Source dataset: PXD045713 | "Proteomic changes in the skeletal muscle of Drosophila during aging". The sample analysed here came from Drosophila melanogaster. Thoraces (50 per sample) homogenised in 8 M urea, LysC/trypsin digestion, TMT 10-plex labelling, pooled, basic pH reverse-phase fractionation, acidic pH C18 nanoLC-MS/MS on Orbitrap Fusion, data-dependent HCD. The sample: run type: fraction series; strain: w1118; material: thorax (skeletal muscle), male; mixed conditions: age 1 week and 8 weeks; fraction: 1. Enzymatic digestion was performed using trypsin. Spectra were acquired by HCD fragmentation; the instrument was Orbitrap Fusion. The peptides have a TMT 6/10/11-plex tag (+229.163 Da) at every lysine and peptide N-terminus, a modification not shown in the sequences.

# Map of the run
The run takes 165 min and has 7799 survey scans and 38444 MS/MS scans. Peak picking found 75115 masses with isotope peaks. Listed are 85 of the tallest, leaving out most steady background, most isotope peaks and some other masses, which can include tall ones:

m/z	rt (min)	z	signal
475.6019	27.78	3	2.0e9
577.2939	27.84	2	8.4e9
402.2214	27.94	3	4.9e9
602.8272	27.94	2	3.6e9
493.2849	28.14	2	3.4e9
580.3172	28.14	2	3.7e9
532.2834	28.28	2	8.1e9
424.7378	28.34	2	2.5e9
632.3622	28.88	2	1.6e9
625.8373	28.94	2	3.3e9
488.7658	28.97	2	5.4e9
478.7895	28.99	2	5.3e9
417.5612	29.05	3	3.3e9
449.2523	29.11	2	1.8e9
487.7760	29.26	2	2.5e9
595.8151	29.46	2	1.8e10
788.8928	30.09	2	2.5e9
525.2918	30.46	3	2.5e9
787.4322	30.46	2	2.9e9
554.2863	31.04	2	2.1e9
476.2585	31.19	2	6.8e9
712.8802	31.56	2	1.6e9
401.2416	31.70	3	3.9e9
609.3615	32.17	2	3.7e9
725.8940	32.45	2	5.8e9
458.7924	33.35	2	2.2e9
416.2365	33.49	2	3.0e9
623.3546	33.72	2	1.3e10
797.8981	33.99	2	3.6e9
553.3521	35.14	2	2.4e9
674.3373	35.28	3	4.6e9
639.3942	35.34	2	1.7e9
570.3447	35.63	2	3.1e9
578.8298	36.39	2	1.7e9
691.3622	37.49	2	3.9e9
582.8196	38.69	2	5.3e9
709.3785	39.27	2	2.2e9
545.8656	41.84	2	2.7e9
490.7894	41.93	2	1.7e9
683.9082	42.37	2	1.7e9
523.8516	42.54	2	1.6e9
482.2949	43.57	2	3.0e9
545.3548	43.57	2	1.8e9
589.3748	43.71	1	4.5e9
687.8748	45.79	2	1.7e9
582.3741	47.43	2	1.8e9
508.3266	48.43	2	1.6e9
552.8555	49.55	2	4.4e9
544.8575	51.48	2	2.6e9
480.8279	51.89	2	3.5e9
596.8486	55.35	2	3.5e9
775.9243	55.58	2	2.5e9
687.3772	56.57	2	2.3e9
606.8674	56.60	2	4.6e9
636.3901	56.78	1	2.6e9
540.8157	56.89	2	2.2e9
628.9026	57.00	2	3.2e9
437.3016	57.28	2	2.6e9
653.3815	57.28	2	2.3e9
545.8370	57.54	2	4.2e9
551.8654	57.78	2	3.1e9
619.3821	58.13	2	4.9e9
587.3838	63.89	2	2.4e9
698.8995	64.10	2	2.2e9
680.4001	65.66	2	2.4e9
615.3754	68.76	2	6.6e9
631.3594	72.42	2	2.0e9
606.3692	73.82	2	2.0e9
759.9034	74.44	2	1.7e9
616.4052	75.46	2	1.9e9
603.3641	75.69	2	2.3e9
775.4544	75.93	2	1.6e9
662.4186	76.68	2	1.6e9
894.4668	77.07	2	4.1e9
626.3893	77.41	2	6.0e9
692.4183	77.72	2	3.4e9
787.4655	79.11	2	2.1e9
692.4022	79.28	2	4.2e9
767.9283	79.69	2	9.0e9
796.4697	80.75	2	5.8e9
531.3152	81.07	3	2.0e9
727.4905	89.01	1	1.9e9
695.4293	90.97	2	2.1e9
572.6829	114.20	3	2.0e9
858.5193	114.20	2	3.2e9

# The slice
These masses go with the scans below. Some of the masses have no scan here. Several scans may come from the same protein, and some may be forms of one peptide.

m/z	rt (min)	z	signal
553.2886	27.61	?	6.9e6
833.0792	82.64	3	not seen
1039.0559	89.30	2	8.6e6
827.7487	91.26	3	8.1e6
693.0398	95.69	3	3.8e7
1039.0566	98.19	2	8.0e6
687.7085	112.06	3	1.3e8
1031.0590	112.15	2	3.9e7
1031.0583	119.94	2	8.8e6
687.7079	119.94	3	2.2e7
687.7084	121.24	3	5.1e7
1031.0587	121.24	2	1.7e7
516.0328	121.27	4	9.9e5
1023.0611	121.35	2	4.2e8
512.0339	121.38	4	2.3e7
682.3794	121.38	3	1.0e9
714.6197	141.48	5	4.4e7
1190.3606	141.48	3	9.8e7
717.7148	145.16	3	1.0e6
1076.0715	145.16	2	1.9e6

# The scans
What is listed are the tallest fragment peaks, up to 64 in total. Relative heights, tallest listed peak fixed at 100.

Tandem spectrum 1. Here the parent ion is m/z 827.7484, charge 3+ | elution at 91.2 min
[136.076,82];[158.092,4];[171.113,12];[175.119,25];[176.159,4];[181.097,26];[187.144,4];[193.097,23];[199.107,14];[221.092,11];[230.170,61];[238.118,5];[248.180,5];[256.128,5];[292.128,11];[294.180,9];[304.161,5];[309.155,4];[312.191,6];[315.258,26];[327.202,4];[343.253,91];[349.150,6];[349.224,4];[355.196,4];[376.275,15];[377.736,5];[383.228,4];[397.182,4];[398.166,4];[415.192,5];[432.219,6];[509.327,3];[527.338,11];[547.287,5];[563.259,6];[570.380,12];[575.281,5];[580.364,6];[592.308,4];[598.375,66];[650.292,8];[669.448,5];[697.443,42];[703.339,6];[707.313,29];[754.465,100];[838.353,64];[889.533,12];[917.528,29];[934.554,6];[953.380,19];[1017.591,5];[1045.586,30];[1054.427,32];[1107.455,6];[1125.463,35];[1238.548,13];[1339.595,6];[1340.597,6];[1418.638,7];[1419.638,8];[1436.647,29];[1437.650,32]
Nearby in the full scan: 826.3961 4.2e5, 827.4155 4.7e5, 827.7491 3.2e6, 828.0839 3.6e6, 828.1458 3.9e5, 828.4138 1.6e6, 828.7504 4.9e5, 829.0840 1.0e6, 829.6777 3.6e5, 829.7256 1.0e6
Fragment assignments: 175.119 = y1+, 304.161 = y2+, 432.219 = y3+, 563.259 = y4+, 650.292 = y5+, 707.313 = y6+, 838.353 = y7+, 953.380 = y8+, 1054.427 = y9+, 1125.463 = y10+, 1238.548 = y11+, 1339.595 = y12+, 1436.647 = y13+, 343.253 = b1+, 527.338 = b3+, 598.375 = b4+, 697.443 = b5+, 754.465 = b6+, 917.528 = b7+, 1045.586 = b8+, 158.092 = y1-NH3+, 415.192 = y3-NH3+, 1107.455 = y10-H2O+, 1418.638 = y13-H2O+, 509.327 = b3-H2O+, 580.364 = b4-H2O+, 315.258 = a1+, 570.380 = a4+, 669.448 = a5+, 889.533 = a7+, 1017.591 = a8+, 171.113 = int. AV, 181.097 = int. PT-H2O, 193.097 = int. GY-CO, 199.107 = int. PT, 221.092 = int. GY, 238.118 = int. PSA-H2O, 256.128 = int. PSA, 292.128 = int. YQ, 294.180 = int. PTL-H2O, 312.191 = int. PTL, 349.150 = int. GYQ, 355.196 = int. PSAV, 383.228 = int. PTLA, 575.281 = int. PSAVGY, 136.076 = imm Y, 230.170 = cleaved tag, 1340.597 = y12+ isotope, 1419.638 = y13-H2O+ isotope, 1437.650 = y13+ isotope
Proposed peptides: {"IPSAVGYQPTLATDMGSMQER": "high, 99%"}

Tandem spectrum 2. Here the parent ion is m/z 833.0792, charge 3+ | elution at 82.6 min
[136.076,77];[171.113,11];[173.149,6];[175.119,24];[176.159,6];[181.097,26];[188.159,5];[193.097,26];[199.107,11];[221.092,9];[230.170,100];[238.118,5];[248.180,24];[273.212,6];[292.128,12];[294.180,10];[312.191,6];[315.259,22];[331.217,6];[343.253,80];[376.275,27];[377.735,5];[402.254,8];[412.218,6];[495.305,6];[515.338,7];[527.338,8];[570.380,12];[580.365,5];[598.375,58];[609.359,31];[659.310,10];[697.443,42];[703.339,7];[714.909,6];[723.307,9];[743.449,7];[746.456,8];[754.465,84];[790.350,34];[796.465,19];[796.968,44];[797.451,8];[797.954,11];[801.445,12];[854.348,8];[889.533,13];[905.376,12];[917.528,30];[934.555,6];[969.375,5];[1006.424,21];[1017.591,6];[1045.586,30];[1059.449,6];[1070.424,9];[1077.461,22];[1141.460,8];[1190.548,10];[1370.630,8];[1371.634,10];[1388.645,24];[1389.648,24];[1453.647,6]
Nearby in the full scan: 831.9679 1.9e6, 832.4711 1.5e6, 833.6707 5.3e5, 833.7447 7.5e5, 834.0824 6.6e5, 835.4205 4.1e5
Compared with scan 1, the neutral mass is about 15.99 Da heavier. Recurring here: scan 1's b1+, b3+, b4+, b5+, b6+, b7+, b8+ and y1+. Moved by the same mass: scan 1's y6+ to 723.307, y7+ to 854.348, y8+ to 969.375, y9+ to 1070.424, y10+ to 1141.460.
Fragment assignments: 175.119 = y1+, 723.307 = y6+, 854.348 = y7+, 969.375 = y8+, 1070.424 = y9+, 1141.460 = y10+, 343.253 = b1+, 527.338 = b3+, 598.375 = b4+, 697.443 = b5+, 754.465 = b6+, 917.528 = b7+, 1045.586 = b8+, 659.310 = y6-CH4SO+, 790.350 = y7-CH4SO+, 905.376 = y8-CH4SO+, 1006.424 = y9-CH4SO+, 1077.461 = y10-CH4SO+, 1190.548 = y11-CH4SO+, 1388.645 = y13-CH4SO+, 580.365 = b4-H2O+, 315.259 = a1+, 570.380 = a4+, 889.533 = a7+, 1017.591 = a8+, 171.113 = int. AV, 181.097 = int. PT-H2O, 193.097 = int. GY-CO, 199.107 = int. PT, 221.092 = int. GY, 292.128 = int. YQ, 294.180 = int. PTL-H2O, 312.191 = int. PTL, 412.218 = int. PSAVG, 136.076 = imm Y, 230.170 = cleaved tag, 1389.648 = y13-CH4SO+ isotope
Proposed peptides: {"IPSAVGYQPTLATDMGSM[+15.9949]QER": "fairly high, 95%"}

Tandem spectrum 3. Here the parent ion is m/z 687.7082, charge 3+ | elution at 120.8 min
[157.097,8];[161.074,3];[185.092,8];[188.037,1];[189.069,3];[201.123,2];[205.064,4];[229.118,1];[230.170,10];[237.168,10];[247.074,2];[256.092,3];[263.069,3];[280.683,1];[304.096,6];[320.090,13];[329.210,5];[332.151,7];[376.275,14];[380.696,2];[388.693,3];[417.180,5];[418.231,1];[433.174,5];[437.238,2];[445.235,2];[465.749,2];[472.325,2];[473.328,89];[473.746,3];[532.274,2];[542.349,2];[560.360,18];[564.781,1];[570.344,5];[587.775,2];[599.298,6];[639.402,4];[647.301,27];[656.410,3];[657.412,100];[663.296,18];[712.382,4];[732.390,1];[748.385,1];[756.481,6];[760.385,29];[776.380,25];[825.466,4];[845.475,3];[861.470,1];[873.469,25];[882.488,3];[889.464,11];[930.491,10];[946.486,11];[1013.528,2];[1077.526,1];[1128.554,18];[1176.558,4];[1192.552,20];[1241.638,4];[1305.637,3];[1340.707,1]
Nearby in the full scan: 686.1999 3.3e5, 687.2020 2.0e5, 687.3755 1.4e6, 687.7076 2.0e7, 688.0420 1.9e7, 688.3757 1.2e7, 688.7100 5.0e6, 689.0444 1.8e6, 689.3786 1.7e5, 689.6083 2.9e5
Fragment assignments: 376.275 = y1+, 473.328 = y2+, 237.168 = y2++, 560.360 = y3+, 280.683 = y3++, 657.412 = y4+, 329.210 = y4++, 756.481 = y5+, 418.231 = b2+, 532.274 = b3+, 647.301 = b4+, 760.385 = b5+, 873.469 = b6+, 930.491 = b7+, 1077.526 = b8+, 1192.552 = b9+, 1305.637 = b10+, 542.349 = y3-H2O+, 639.402 = y4-H2O+, 1013.528 = b8-CH4SO+, 1128.554 = b9-CH4SO+, 1241.638 = b10-CH4SO+, 1340.707 = b11-CH4SO+, 732.390 = a5+, 845.475 = a6+, 157.097 = int. PS-CO, 185.092 = int. PS, 201.123 = int. DL-CO, 205.064 = int. GM[+15.9949], 229.118 = int. DL, 263.069 = int. M[+15.9949]D, 320.090 = int. GM[+15.9949]D, 433.174 = int. LGM[+15.9949]D, 230.170 = cleaved tag
Proposed peptides: {"GMNDLLGM[+15.9949]DLVPSPK": "fairly high, 95%"}

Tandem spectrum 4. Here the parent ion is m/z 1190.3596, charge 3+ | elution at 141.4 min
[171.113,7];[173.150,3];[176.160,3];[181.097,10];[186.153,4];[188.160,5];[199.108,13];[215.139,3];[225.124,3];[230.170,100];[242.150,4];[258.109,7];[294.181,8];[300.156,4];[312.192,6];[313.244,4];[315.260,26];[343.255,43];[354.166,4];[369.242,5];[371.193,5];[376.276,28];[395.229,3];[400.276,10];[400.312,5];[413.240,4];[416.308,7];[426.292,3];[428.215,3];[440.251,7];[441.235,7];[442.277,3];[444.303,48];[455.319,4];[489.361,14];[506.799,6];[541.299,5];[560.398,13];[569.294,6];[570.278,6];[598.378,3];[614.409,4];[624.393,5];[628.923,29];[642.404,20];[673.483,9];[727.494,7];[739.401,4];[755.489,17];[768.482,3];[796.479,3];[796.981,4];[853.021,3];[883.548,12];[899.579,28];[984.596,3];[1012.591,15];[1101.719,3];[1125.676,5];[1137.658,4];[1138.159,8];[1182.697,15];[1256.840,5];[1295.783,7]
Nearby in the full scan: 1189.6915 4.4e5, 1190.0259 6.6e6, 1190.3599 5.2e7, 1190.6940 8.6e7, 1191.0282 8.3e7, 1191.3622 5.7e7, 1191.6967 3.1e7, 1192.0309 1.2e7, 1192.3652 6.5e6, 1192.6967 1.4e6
Fragment assignments: 376.276 = y1+, 489.361 = y2+, 560.398 = y3+, 673.483 = y4+, 899.579 = y6+, 1256.840 = y7+, 628.923 = y7++, 796.479 = y10++, 853.021 = y11++, 1137.658 = y16++, 343.255 = b1+, 444.303 = b2+, 642.404 = b4+, 755.489 = b5+, 883.548 = b6+, 1012.591 = b7+, 1125.676 = b8+, 1182.697 = b9+, 1295.783 = b10+, 426.292 = b2-H2O+, 624.393 = b4-H2O+, 315.260 = a1+, 416.308 = a2+, 614.409 = a4+, 727.494 = a5+, 984.596 = a7+, 171.113 = int. LG, 181.097 = int. TP-H2O, 199.108 = int. TP, 215.139 = int. TL, 242.150 = int. LQ, 258.109 = int. QE, 294.181 = int. PTL-H2O, 300.156 = int. TPT, 312.192 = int. PTL, 371.193 = int. LQE, 413.240 = int. TPTL, 428.215 = int. QELG, 440.251 = int. PTLQ, 441.235 = int. PTIE, 455.319 = int. KP, 569.294 = int. PTLQE, 570.278 = int. PTIEE, 230.170 = cleaved tag, 796.981 = y10++ isotope, 1138.159 = y16++ isotope
Proposed peptides: {"ITPTLQELGIPTIEELGYDKPELALK": "high, 99%"}

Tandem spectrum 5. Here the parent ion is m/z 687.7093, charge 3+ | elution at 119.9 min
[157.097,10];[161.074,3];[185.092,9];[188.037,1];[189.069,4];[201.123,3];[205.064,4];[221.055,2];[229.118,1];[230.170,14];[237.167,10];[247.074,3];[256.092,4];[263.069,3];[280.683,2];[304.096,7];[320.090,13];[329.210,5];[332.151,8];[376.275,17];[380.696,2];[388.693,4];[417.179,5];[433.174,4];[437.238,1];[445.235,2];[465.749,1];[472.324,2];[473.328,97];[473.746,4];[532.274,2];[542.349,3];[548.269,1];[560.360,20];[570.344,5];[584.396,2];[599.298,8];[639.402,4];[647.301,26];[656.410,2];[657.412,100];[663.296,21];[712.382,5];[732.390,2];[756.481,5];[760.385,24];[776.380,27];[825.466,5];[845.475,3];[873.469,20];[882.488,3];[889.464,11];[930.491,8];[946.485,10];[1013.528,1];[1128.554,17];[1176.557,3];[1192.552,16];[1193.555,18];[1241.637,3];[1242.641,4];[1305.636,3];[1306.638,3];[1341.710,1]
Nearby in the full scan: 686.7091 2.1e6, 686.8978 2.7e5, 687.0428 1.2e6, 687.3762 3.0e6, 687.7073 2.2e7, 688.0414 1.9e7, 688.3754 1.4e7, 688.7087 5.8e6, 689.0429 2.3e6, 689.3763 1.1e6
Same precursor as scan 3. A modification may sit on another residue here, which would move the fragments between the two sites. Recurring here: scan 3's y1+, y2+, y2++, y3+, y3++, y4+, y4++ and y5+.
Fragment assignments: 376.275 = y1+, 473.328 = y2+, 237.167 = y2++, 560.360 = y3+, 280.683 = y3++, 657.412 = y4+, 329.210 = y4++, 756.481 = y5+, 548.269 = b3+, 663.296 = b4+, 776.380 = b5+, 889.464 = b6+, 946.485 = b7+, 1192.552 = b9+, 1305.636 = b10+, 542.349 = y3-H2O+, 639.402 = y4-H2O+, 599.298 = b4-CH4SO+, 712.382 = b5-CH4SO+, 825.466 = b6-CH4SO+, 882.488 = b7-CH4SO+, 1013.528 = b8-CH4SO+, 1128.554 = b9-CH4SO+, 1241.637 = b10-CH4SO+, 157.097 = int. PS-CO, 161.074 = int. GM-CO, 185.092 = int. PS, 189.069 = int. GM, 201.123 = int. DL-CO, 229.118 = int. DL, 247.074 = int. MD, 304.096 = int. GMD, 417.179 = int. LGMD, 230.170 = cleaved tag, 1193.555 = b9+ isotope, 1242.641 = b10-CH4SO+ isotope, 1306.638 = b10+ isotope
Proposed peptides: {"GM[+15.9949]NDLLGMDLVPSPK": "fairly high, 90%", "GMNDLLGM[+15.9949]DLVPSPK": "very low, 5%"}

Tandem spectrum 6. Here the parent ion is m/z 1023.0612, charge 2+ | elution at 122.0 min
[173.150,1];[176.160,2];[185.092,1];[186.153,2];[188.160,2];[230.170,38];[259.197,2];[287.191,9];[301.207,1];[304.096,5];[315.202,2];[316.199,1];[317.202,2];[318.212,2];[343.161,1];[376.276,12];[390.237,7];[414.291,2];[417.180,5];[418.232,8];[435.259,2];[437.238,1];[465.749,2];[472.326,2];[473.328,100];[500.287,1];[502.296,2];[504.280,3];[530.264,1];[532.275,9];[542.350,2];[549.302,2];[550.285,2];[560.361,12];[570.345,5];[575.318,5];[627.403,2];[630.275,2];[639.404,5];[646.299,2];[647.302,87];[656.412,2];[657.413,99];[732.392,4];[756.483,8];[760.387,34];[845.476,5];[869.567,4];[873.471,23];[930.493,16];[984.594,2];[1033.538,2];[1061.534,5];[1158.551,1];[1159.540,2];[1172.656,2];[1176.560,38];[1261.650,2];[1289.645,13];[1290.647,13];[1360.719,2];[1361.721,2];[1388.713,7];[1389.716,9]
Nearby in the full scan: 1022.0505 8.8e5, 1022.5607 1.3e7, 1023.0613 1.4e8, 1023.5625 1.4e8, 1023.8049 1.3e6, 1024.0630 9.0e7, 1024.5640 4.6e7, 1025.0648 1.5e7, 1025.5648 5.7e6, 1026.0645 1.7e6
Compared with scan 3, this peptide measures about 15.99 Da lighter. Shared peaks include scan 3's b5+, b6+, b7+, y1+, y2+, y3+, y4+ and y5+. Moved by the same mass: that scan's b8+ to 1061.534, b9+ to 1176.560, b10+ to 1289.645.
Fragment assignments: 376.276 = y1+, 473.328 = y2+, 560.361 = y3+, 657.413 = y4+, 756.483 = y5+, 869.567 = y6+, 984.594 = y7+, 1172.656 = y9+, 287.191 = b1+, 418.232 = b2+, 532.275 = b3+, 647.302 = b4+, 760.387 = b5+, 873.471 = b6+, 930.493 = b7+, 1061.534 = b8+, 1176.560 = b9+, 1289.645 = b10+, 1388.713 = b11+, 542.350 = y3-H2O+, 639.404 = y4-H2O+, 630.275 = b4-NH3+, 1158.551 = b9-H2O+, 1159.540 = b9-NH3+, 259.197 = a1+, 390.237 = a2+, 504.280 = a3+, 732.392 = a5+, 845.476 = a6+, 1033.538 = a8+, 1261.650 = a10+, 1360.719 = a11+, 185.092 = int. PS, 304.096 = int. GMD, 343.161 = int. NDL, 417.180 = int. LGMD, 230.170 = cleaved tag, 1290.647 = b10+ isotope, 1361.721 = a11+ isotope, 1389.716 = b11+ isotope
Proposed peptides: {"GMNDLLGMDLVPSPK": "high, 99%"}

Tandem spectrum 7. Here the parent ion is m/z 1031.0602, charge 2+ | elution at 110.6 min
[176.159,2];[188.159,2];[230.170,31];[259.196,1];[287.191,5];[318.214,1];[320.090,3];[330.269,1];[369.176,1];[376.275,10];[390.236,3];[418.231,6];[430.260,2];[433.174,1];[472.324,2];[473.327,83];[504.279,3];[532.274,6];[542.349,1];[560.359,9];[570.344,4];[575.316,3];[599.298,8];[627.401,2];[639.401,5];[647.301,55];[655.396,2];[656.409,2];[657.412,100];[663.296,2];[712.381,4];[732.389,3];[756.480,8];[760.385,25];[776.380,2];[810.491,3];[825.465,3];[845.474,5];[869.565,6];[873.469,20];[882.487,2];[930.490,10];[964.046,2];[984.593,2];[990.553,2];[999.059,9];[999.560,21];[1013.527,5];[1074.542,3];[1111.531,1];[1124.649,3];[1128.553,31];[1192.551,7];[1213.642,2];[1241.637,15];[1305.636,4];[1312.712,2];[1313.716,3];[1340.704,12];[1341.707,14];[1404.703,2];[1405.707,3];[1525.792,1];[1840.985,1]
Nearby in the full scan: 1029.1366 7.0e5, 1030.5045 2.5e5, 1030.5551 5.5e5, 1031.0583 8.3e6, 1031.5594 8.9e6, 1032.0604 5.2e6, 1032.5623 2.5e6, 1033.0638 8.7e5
Same neutral mass as scan 5, in a different charge state, but 9 min earlier. A modification may sit on another residue here, which would move the fragments between the two sites. Recurring here: that scan's b9+, b10+, y1+, y2+, y3+, y4+ and y5+.
Fragment assignments: 376.275 = y1+, 473.327 = y2+, 560.359 = y3+, 657.412 = y4+, 756.480 = y5+, 869.565 = y6+, 984.593 = y7+, 287.191 = b1+, 418.231 = b2+, 532.274 = b3+, 647.301 = b4+, 760.385 = b5+, 873.469 = b6+, 930.490 = b7+, 1192.551 = b9+, 1305.636 = b10+, 1404.703 = b11+, 542.349 = y3-H2O+, 639.401 = y4-H2O+, 1124.649 = y9-CH4SO+, 1013.527 = b8-CH4SO+, 1128.553 = b9-CH4SO+, 1241.637 = b10-CH4SO+, 1340.704 = b11-CH4SO+, 259.196 = a1+, 390.236 = a2+, 504.279 = a3+, 732.389 = a5+, 845.474 = a6+, 999.059 = prec-CH4SO++, 320.090 = int. GM[+15.9949]D, 433.174 = int. LGM[+15.9949]D, 230.170 = cleaved tag, 999.560 = prec-CH4SO++ isotope, 1341.707 = b11-CH4SO+ isotope, 1405.707 = b11+ isotope
Proposed peptides: {"GMNDLLGM[+15.9949]DLVPSPK": "high, 99%"}

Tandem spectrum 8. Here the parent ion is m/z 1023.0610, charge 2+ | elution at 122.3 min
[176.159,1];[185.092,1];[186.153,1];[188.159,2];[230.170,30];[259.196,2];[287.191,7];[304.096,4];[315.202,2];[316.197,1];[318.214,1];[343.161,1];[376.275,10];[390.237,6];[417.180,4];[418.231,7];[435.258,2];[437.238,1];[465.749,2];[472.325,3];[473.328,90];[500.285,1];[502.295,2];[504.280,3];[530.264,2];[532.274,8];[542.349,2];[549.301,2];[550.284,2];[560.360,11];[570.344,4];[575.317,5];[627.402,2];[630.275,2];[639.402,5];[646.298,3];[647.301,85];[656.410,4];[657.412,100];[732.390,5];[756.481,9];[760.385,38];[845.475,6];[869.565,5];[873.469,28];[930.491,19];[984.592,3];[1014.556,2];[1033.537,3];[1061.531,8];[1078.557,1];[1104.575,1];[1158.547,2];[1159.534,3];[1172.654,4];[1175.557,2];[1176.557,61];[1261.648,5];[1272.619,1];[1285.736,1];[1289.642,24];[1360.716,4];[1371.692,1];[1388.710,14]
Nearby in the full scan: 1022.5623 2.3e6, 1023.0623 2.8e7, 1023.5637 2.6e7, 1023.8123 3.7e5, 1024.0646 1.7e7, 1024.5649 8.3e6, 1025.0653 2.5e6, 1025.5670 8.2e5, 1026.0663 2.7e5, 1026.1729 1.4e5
Same precursor as scan 6 and at about the same time. Shared peaks include scan 6's y1+, y2+, y3+, y4+, y5+, y6+, y7+ and y9+.
Fragment assignments: 376.275 = y1+, 473.328 = y2+, 560.360 = y3+, 657.412 = y4+, 756.481 = y5+, 869.565 = y6+, 984.592 = y7+, 1172.654 = y9+, 1285.736 = y10+, 287.191 = b1+, 418.231 = b2+, 532.274 = b3+, 647.301 = b4+, 760.385 = b5+, 873.469 = b6+, 930.491 = b7+, 1061.531 = b8+, 1176.557 = b9+, 1289.642 = b10+, 1388.710 = b11+, 542.349 = y3-H2O+, 639.402 = y4-H2O+, 630.275 = b4-NH3+, 1158.547 = b9-H2O+, 1159.534 = b9-NH3+, 1272.619 = b10-NH3+, 1371.692 = b11-NH3+, 259.196 = a1+, 390.237 = a2+, 504.280 = a3+, 732.390 = a5+, 845.475 = a6+, 1033.537 = a8+, 1261.648 = a10+, 1360.716 = a11+, 1014.556 = prec-NH3++, 185.092 = int. PS, 304.096 = int. GMD, 343.161 = int. NDL, 417.180 = int. LGMD, 230.170 = cleaved tag
Proposed peptides: {"GMNDLLGMDLVPSPK": "high, 99%"}

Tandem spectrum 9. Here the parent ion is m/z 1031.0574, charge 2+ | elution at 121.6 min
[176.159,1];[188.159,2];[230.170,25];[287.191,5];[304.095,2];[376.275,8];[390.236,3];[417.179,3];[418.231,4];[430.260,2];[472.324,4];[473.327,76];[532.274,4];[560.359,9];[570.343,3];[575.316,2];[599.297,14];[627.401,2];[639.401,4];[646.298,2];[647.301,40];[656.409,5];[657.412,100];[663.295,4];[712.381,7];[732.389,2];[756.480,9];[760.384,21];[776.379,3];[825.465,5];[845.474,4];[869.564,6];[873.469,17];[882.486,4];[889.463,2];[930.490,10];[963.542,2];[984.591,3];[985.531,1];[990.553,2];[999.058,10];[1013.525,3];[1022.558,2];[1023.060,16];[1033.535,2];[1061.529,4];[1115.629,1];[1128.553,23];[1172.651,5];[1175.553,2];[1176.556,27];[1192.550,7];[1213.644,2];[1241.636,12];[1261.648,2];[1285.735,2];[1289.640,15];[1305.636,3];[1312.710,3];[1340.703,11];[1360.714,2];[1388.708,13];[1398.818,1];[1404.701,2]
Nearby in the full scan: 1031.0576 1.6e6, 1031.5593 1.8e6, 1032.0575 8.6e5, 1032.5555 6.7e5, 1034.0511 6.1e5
The same neutral mass as scan 3, in a different charge state. The peaks in common include scan 3's b7+, b9+, b10+, y1+, y2+, y3+, y4+ and y5+.
Fragment assignments: 376.275 = y1+, 473.327 = y2+, 560.359 = y3+, 657.412 = y4+, 756.480 = y5+, 869.564 = y6+, 984.591 = y7+, 287.191 = b1+, 418.231 = b2+, 532.274 = b3+, 647.301 = b4+, 760.384 = b5+, 873.469 = b6+, 930.490 = b7+, 1192.550 = b9+, 1305.636 = b10+, 1404.701 = b11+, 639.401 = y4-H2O+, 1013.525 = b8-CH4SO+, 1128.553 = b9-CH4SO+, 1241.636 = b10-CH4SO+, 1340.703 = b11-CH4SO+, 390.236 = a2+, 732.389 = a5+, 845.474 = a6+, 999.058 = prec-CH4SO++, 230.170 = cleaved tag
Proposed peptides: {"GMNDLLGM[+15.9949]DLVPSPK": "high, 99%"}

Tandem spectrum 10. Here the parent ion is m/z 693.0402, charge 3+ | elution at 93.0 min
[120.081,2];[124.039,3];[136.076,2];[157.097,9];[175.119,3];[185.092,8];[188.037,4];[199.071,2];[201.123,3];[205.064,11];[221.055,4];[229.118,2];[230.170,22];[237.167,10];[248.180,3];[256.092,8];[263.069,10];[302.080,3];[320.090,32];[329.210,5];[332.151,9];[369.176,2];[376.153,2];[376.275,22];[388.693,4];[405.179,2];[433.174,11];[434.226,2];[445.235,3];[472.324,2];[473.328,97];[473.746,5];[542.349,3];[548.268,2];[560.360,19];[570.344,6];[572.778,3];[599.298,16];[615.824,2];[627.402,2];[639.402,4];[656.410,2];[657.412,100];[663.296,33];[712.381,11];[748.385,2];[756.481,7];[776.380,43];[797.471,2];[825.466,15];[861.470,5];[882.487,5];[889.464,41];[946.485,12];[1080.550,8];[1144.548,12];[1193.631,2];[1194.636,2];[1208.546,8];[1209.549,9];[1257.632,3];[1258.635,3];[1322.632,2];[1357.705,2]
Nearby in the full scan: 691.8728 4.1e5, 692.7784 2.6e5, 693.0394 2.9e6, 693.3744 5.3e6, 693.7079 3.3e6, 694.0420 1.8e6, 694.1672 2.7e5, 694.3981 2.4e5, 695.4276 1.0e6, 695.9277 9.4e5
Compared with scan 5, this peptide measures about 15.99 Da heavier. Shared peaks include that scan's b7+, y1+, y2+, y2++, y3+, y4+, y4++ and y5+. Shifted by that mass: that scan's b9+ to 1208.546.
Fragment assignments: 376.275 = y1+, 473.328 = y2+, 237.167 = y2++, 560.360 = y3+, 657.412 = y4+, 329.210 = y4++, 756.481 = y5+, 434.226 = b2+, 548.268 = b3+, 663.296 = b4+, 776.380 = b5+, 889.464 = b6+, 946.485 = b7+, 1208.546 = b9+, 542.349 = y3-H2O+, 639.402 = y4-H2O+, 599.298 = b4-CH4SO+, 712.381 = b5-CH4SO+, 825.466 = b6-CH4SO+, 882.487 = b7-CH4SO+, 1144.548 = b9-CH4SO+, 1257.632 = b10-CH4SO+, 748.385 = a5+, 861.470 = a6+, 157.097 = int. PS-CO, 185.092 = int. PS, 201.123 = int. DL-CO, 205.064 = int. GM[+15.9949], 229.118 = int. DL, 263.069 = int. M[+15.9949]D, 320.090 = int. GM[+15.9949]D, 376.153 = int. M[+15.9949]DL, 433.174 = int. LGM[+15.9949]D, 230.170 = cleaved tag, 1209.549 = b9+ isotope, 1258.635 = b10-CH4SO+ isotope
Proposed peptides: {"GM[+15.9949]NDLLGM[+15.9949]DLVPSPK": "high, 99%"}

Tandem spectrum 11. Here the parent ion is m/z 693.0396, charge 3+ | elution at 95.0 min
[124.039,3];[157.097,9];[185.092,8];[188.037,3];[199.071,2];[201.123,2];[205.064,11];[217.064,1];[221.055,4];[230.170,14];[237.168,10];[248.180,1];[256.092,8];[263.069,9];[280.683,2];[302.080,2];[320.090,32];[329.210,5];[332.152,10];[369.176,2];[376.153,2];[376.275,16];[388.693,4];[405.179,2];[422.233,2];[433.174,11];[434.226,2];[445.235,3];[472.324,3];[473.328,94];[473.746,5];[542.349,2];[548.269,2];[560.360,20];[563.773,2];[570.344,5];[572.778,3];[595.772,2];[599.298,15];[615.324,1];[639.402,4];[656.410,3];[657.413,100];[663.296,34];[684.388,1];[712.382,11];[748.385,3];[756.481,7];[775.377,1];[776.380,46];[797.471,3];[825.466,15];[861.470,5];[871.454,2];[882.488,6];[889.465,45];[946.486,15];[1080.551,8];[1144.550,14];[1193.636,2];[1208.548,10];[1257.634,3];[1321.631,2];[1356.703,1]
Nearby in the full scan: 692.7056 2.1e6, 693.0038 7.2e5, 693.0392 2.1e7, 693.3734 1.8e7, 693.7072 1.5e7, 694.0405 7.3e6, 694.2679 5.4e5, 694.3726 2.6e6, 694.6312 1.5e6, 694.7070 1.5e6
The same precursor as scan 10, but 2 min later. Shared peaks include that scan's b9+, y1+, y2+, y2++, y3+, y4+, y4++ and y5+.
Fragment assignments: 376.275 = y1+, 473.328 = y2+, 237.168 = y2++, 560.360 = y3+, 280.683 = y3++, 657.413 = y4+, 329.210 = y4++, 756.481 = y5+, 434.226 = b2+, 548.269 = b3+, 663.296 = b4+, 776.380 = b5+, 889.465 = b6+, 946.486 = b7+, 1208.548 = b9+, 1321.631 = b10+, 542.349 = y3-H2O+, 639.402 = y4-H2O+, 599.298 = b4-CH4SO+, 712.382 = b5-CH4SO+, 825.466 = b6-CH4SO+, 871.454 = b6-H2O+, 882.488 = b7-CH4SO+, 1144.550 = b9-CH4SO+, 1257.634 = b10-CH4SO+, 1356.703 = b11-CH4SO+, 748.385 = a5+, 861.470 = a6+, 157.097 = int. PS-CO, 185.092 = int. PS, 205.064 = int. GM[+15.9949], 263.069 = int. M[+15.9949]D, 320.090 = int. GM[+15.9949]D, 376.153 = int. M[+15.9949]DL, 433.174 = int. LGM[+15.9949]D, 230.170 = cleaved tag
Proposed peptides: {"GM[+15.9949]NDLLGM[+15.9949]DLVPSPK": "high, 99%"}

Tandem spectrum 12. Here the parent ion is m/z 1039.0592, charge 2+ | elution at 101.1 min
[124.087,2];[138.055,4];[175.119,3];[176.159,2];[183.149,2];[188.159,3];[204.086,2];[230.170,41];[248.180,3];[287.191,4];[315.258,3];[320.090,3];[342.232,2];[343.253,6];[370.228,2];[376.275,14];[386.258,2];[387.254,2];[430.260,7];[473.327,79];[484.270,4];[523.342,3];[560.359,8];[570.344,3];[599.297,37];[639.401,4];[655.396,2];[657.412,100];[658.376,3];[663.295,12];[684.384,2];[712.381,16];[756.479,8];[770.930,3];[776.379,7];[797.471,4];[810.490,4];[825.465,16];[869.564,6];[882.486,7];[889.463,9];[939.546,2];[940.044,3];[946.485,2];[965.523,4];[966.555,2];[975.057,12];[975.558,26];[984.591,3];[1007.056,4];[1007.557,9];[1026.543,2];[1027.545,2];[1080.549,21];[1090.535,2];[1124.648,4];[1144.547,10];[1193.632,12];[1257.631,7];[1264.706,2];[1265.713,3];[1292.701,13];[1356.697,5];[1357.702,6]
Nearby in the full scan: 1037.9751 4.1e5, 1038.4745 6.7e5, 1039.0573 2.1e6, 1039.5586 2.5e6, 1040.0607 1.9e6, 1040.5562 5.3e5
The same neutral mass as scan 10, at another charge, but 8 min later. The peaks in common include scan 10's b5+, b6+, b7+, y1+, y2+, y3+, y4+ and y5+.
Fragment assignments: 376.275 = y1+, 473.327 = y2+, 560.359 = y3+, 657.412 = y4+, 756.479 = y5+, 869.564 = y6+, 984.591 = y7+, 287.191 = b1+, 663.295 = b4+, 776.379 = b5+, 889.463 = b6+, 946.485 = b7+, 639.401 = y4-H2O+, 1124.648 = y9-CH4SO+, 370.228 = b2-CH4SO+, 484.270 = b3-CH4SO+, 599.297 = b4-CH4SO+, 712.381 = b5-CH4SO+, 825.465 = b6-CH4SO+, 882.486 = b7-CH4SO+, 1144.547 = b9-CH4SO+, 1257.631 = b10-CH4SO+, 1356.697 = b11-CH4SO+, 1007.056 = prec-CH4SO++, 320.090 = int. GM[+15.9949]D, 230.170 = cleaved tag, 1007.557 = prec-CH4SO++ isotope, 1357.702 = b11-CH4SO+ isotope
Proposed peptides: {"GM[+15.9949]NDLLGM[+15.9949]DLVPSPK": "high, 99%"}

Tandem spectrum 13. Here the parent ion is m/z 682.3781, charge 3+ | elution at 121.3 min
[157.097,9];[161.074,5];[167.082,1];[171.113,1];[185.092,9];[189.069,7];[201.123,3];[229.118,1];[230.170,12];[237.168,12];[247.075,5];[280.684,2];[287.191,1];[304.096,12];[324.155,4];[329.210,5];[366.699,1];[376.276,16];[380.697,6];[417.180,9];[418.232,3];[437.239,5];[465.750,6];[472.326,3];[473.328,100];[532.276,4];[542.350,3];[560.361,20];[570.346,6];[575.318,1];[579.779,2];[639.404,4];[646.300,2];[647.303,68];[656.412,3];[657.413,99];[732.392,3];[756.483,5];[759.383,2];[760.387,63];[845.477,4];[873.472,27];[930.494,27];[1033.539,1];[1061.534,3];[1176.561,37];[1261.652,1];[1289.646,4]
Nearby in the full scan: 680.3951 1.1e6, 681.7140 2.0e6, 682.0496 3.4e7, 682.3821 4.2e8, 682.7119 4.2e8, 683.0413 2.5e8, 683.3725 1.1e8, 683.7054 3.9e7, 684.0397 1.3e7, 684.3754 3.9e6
Same neutral mass as scan 6, at another charge. The peaks in common include scan 6's b8+, b9+, b10+, y1+, y2+, y3+, y4+ and y5+.
Fragment assignments: 376.276 = y1+, 473.328 = y2+, 237.168 = y2++, 560.361 = y3+, 280.684 = y3++, 657.413 = y4+, 329.210 = y4++, 756.483 = y5+, 287.191 = b1+, 418.232 = b2+, 532.276 = b3+, 647.303 = b4+, 760.387 = b5+, 873.472 = b6+, 930.494 = b7+, 1061.534 = b8+, 1176.561 = b9+, 1289.646 = b10+, 542.350 = y3-H2O+, 639.404 = y4-H2O+, 732.392 = a5+, 845.477 = a6+, 1033.539 = a8+, 1261.652 = a10+, 157.097 = int. PS-CO, 161.074 = int. GM-CO, 167.082 = int. PS-H2O, 171.113 = int. LG, 185.092 = int. PS, 189.069 = int. GM, 201.123 = int. DL-CO, 229.118 = int. DL, 247.075 = int. MD, 304.096 = int. GMD, 417.180 = int. LGMD, 230.170 = cleaved tag
Proposed peptides: {"GMNDLLGMDLVPSPK": "high, 99%"}

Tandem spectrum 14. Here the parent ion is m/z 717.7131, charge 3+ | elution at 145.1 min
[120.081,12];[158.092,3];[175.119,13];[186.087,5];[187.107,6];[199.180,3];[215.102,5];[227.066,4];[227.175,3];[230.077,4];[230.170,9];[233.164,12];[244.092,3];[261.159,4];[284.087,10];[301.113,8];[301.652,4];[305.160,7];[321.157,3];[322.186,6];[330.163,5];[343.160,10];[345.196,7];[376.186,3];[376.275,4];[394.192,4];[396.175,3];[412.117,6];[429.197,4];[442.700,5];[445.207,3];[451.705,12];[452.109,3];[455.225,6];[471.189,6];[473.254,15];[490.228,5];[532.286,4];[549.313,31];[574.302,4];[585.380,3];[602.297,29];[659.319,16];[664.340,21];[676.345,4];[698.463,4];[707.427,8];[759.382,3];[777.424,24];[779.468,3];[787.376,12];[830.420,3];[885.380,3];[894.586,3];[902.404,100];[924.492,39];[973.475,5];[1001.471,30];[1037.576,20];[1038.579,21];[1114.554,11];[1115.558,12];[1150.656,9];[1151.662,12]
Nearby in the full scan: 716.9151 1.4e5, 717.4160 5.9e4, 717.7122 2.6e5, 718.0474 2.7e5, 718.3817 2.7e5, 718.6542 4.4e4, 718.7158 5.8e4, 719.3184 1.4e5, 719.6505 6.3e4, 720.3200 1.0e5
Fragment assignments: 175.119 = y1+, 322.186 = y2+, 549.313 = y4+, 664.340 = y5+, 777.424 = y6+, 924.492 = y7+, 1037.576 = y8+, 1150.656 = y9+, 345.196 = b1+, 473.254 = b2+, 602.297 = b3+, 659.319 = b4+, 787.376 = b5+, 902.404 = b6+, 1001.471 = b7+, 1114.554 = b8+, 158.092 = y1-NH3+, 305.160 = y2-NH3+, 532.286 = y4-NH3+, 885.380 = b6-NH3+, 574.302 = a3+, 759.382 = a5+, 973.475 = a7+, 186.087 = int. GQ, 187.107 = int. DV-CO, 199.180 = int. LL-CO, 215.102 = int. DV, 227.175 = int. LL, 230.077 = int. DN, 233.164 = int. LF-CO, 244.092 = int. QD, 261.159 = int. LF, 301.113 = int. GQD, 343.160 = int. QDV, 376.186 = int. FID, 490.228 = int. FIDN, 120.081 = imm F, 230.170 = cleaved tag, 1038.579 = y8+ isotope, 1115.558 = b8+ isotope, 1151.662 = y9+ isotope
Proposed peptides: {"DQEGQDVLLFIDNIFR": "high, 99%"}

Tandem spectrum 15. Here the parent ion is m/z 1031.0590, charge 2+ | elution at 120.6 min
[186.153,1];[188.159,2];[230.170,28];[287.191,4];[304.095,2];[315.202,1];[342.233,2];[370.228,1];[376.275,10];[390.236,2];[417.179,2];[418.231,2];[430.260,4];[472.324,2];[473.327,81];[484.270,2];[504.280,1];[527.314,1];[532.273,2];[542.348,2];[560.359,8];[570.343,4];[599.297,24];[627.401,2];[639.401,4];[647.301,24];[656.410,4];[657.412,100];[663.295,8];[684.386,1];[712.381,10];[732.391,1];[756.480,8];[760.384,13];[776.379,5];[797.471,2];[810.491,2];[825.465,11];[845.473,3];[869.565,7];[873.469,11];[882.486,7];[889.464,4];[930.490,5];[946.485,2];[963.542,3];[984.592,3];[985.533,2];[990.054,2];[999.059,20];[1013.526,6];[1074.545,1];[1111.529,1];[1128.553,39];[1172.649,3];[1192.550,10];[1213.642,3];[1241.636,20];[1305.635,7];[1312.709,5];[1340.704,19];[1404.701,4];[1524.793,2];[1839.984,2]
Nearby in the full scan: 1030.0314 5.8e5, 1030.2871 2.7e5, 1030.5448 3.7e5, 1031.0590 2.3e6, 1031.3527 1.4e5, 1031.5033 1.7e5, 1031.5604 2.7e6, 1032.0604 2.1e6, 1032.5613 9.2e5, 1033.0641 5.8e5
The same neutral mass as scan 3, in a different charge state and at about the same time. The peaks in common include that scan's b7+, b9+, b10+, y1+, y2+, y3+, y4+ and y5+.
Fragment assignments: 376.275 = y1+, 473.327 = y2+, 560.359 = y3+, 657.412 = y4+, 756.480 = y5+, 869.565 = y6+, 984.592 = y7+, 287.191 = b1+, 418.231 = b2+, 532.273 = b3+, 647.301 = b4+, 760.384 = b5+, 873.469 = b6+, 930.490 = b7+, 1192.550 = b9+, 1305.635 = b10+, 1404.701 = b11+, 542.348 = y3-H2O+, 639.401 = y4-H2O+, 1013.526 = b8-CH4SO+, 1128.553 = b9-CH4SO+, 1241.636 = b10-CH4SO+, 1340.704 = b11-CH4SO+, 1524.793 = b13-CH4SO+, 390.236 = a2+, 504.280 = a3+, 732.391 = a5+, 845.473 = a6+, 999.059 = prec-CH4SO++, 230.170 = cleaved tag
Proposed peptides: {"GMNDLLGM[+15.9949]DLVPSPK": "high, 99%"}

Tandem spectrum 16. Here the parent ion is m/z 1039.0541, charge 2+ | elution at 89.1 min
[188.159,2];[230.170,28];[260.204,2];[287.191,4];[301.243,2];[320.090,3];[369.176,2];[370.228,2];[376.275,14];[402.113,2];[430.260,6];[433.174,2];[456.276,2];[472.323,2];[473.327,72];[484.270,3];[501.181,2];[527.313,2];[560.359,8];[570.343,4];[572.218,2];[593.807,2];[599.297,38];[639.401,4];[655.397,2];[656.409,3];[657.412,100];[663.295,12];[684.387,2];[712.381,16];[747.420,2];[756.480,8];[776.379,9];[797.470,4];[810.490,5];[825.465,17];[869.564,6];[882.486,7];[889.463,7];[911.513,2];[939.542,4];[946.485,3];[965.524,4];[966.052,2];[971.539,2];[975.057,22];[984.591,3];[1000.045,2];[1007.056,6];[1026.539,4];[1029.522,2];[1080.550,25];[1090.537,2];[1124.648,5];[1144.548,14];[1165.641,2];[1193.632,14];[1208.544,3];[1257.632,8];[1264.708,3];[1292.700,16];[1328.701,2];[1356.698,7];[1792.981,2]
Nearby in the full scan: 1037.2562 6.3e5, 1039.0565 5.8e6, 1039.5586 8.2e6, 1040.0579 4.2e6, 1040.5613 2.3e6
The same neutral mass as scan 11, at another charge, but 6 min earlier. The peaks in common include that scan's b6+, b7+, b9+, y1+, y2+, y3+, y4+ and y5+.
Fragment assignments: 376.275 = y1+, 473.327 = y2+, 560.359 = y3+, 657.412 = y4+, 756.480 = y5+, 869.564 = y6+, 984.591 = y7+, 287.191 = b1+, 663.295 = b4+, 776.379 = b5+, 889.463 = b6+, 946.485 = b7+, 1208.544 = b9+, 639.401 = y4-H2O+, 1124.648 = y9-CH4SO+, 370.228 = b2-CH4SO+, 484.270 = b3-CH4SO+, 599.297 = b4-CH4SO+, 712.381 = b5-CH4SO+, 825.465 = b6-CH4SO+, 882.486 = b7-CH4SO+, 1029.522 = b8-CH4SO+, 1144.548 = b9-CH4SO+, 1257.632 = b10-CH4SO+, 1356.698 = b11-CH4SO+, 1007.056 = prec-CH4SO++, 320.090 = int. GM[+15.9949]D, 433.174 = int. LGM[+15.9949]D, 230.170 = cleaved tag
Proposed peptides: {"GM[+15.9949]NDLLGM[+15.9949]DLVPSPK": "high, 99%"}

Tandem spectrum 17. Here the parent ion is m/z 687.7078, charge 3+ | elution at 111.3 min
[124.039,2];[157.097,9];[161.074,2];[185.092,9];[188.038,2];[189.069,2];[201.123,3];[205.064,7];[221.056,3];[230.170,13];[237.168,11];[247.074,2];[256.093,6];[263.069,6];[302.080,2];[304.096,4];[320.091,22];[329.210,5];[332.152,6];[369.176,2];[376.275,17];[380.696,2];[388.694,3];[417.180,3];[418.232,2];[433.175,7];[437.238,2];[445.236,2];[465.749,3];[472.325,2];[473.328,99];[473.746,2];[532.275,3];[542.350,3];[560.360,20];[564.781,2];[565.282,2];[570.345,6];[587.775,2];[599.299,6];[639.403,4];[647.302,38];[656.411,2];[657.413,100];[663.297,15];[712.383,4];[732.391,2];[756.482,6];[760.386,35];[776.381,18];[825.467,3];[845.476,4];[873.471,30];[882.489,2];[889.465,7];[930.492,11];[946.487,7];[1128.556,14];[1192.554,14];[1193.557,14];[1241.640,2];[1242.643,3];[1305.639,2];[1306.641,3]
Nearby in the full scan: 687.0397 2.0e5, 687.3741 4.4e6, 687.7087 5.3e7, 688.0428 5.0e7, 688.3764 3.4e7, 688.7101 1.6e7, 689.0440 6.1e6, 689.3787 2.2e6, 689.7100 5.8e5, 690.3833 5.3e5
Same precursor as scan 3, but 9 min earlier. The peaks in common include scan 3's b10+, y1+, y2+, y2++, y3+, y4+, y4++ and y5+.
Fragment assignments: 376.275 = y1+, 473.328 = y2+, 237.168 = y2++, 560.360 = y3+, 657.413 = y4+, 329.210 = y4++, 756.482 = y5+, 418.232 = b2+, 532.275 = b3+, 647.302 = b4+, 760.386 = b5+, 873.471 = b6+, 930.492 = b7+, 1192.554 = b9+, 1305.639 = b10+, 542.350 = y3-H2O+, 639.403 = y4-H2O+, 1128.556 = b9-CH4SO+, 1241.640 = b10-CH4SO+, 732.391 = a5+, 845.476 = a6+, 157.097 = int. PS-CO, 185.092 = int. PS, 205.064 = int. GM[+15.9949], 263.069 = int. M[+15.9949]D, 320.091 = int. GM[+15.9949]D, 433.175 = int. LGM[+15.9949]D, 230.170 = cleaved tag, 1193.557 = b9+ isotope, 1242.643 = b10-CH4SO+ isotope, 1306.641 = b10+ isotope
Proposed peptides: {"GMNDLLGM[+15.9949]DLVPSPK": "high, 99%"}

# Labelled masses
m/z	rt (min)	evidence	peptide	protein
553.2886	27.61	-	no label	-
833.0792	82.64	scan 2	IPSAVGYQPTLATDMGSM[+15.9949]QER	ATPsynbeta
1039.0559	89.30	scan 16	GM[+15.9949]NDLLGM[+15.9949]DLVPSPK	COX5A
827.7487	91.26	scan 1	IPSAVGYQPTLATDMGSMQER	ATPsynbeta
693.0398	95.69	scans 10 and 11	GM[+15.9949]NDLLGM[+15.9949]DLVPSPK	COX5A
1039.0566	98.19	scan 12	GM[+15.9949]NDLLGM[+15.9949]DLVPSPK	COX5A
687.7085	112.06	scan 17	GMNDLLGM[+15.9949]DLVPSPK	COX5A
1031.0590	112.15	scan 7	GMNDLLGM[+15.9949]DLVPSPK	COX5A
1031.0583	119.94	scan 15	GMNDLLGM[+15.9949]DLVPSPK	COX5A
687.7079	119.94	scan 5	GM[+15.9949]NDLLGMDLVPSPK (site uncertain)	COX5A
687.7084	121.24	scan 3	GMNDLLGM[+15.9949]DLVPSPK	COX5A
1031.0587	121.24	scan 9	GMNDLLGM[+15.9949]DLVPSPK	COX5A
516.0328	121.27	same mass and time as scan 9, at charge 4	GMNDLLGM[+15.9949]DLVPSPK	COX5A
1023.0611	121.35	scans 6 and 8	GMNDLLGMDLVPSPK	COX5A
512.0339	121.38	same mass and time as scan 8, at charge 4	GMNDLLGMDLVPSPK	COX5A
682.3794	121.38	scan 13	GMNDLLGMDLVPSPK	COX5A
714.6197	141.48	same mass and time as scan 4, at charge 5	ITPTLQELGIPTIEELGYDKPELALK	COX5A
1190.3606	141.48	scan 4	ITPTLQELGIPTIEELGYDKPELALK	COX5A
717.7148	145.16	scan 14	DQEGQDVLLFIDNIFR	ATPsynbeta
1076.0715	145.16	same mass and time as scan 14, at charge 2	DQEGQDVLLFIDNIFR	ATPsynbeta

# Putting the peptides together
- Scans 1, 2 and 14: 2 peptides of ATP synthase subunit beta, mitochondrial (ATPsynbeta, Q05825). These scans cover residues 272-287 and 302-322 of its 505 residues.
- Scans 3, 4, 5, 6, 7, 8, 9, 10, 11, 12, 13, 15, 16 and 17: 2 peptides of Cytochrome c oxidase subunit 5A, mitochondrial (COX5A, Q94514). These scans cover residues 61-75 and 119-144 of its 149 residues.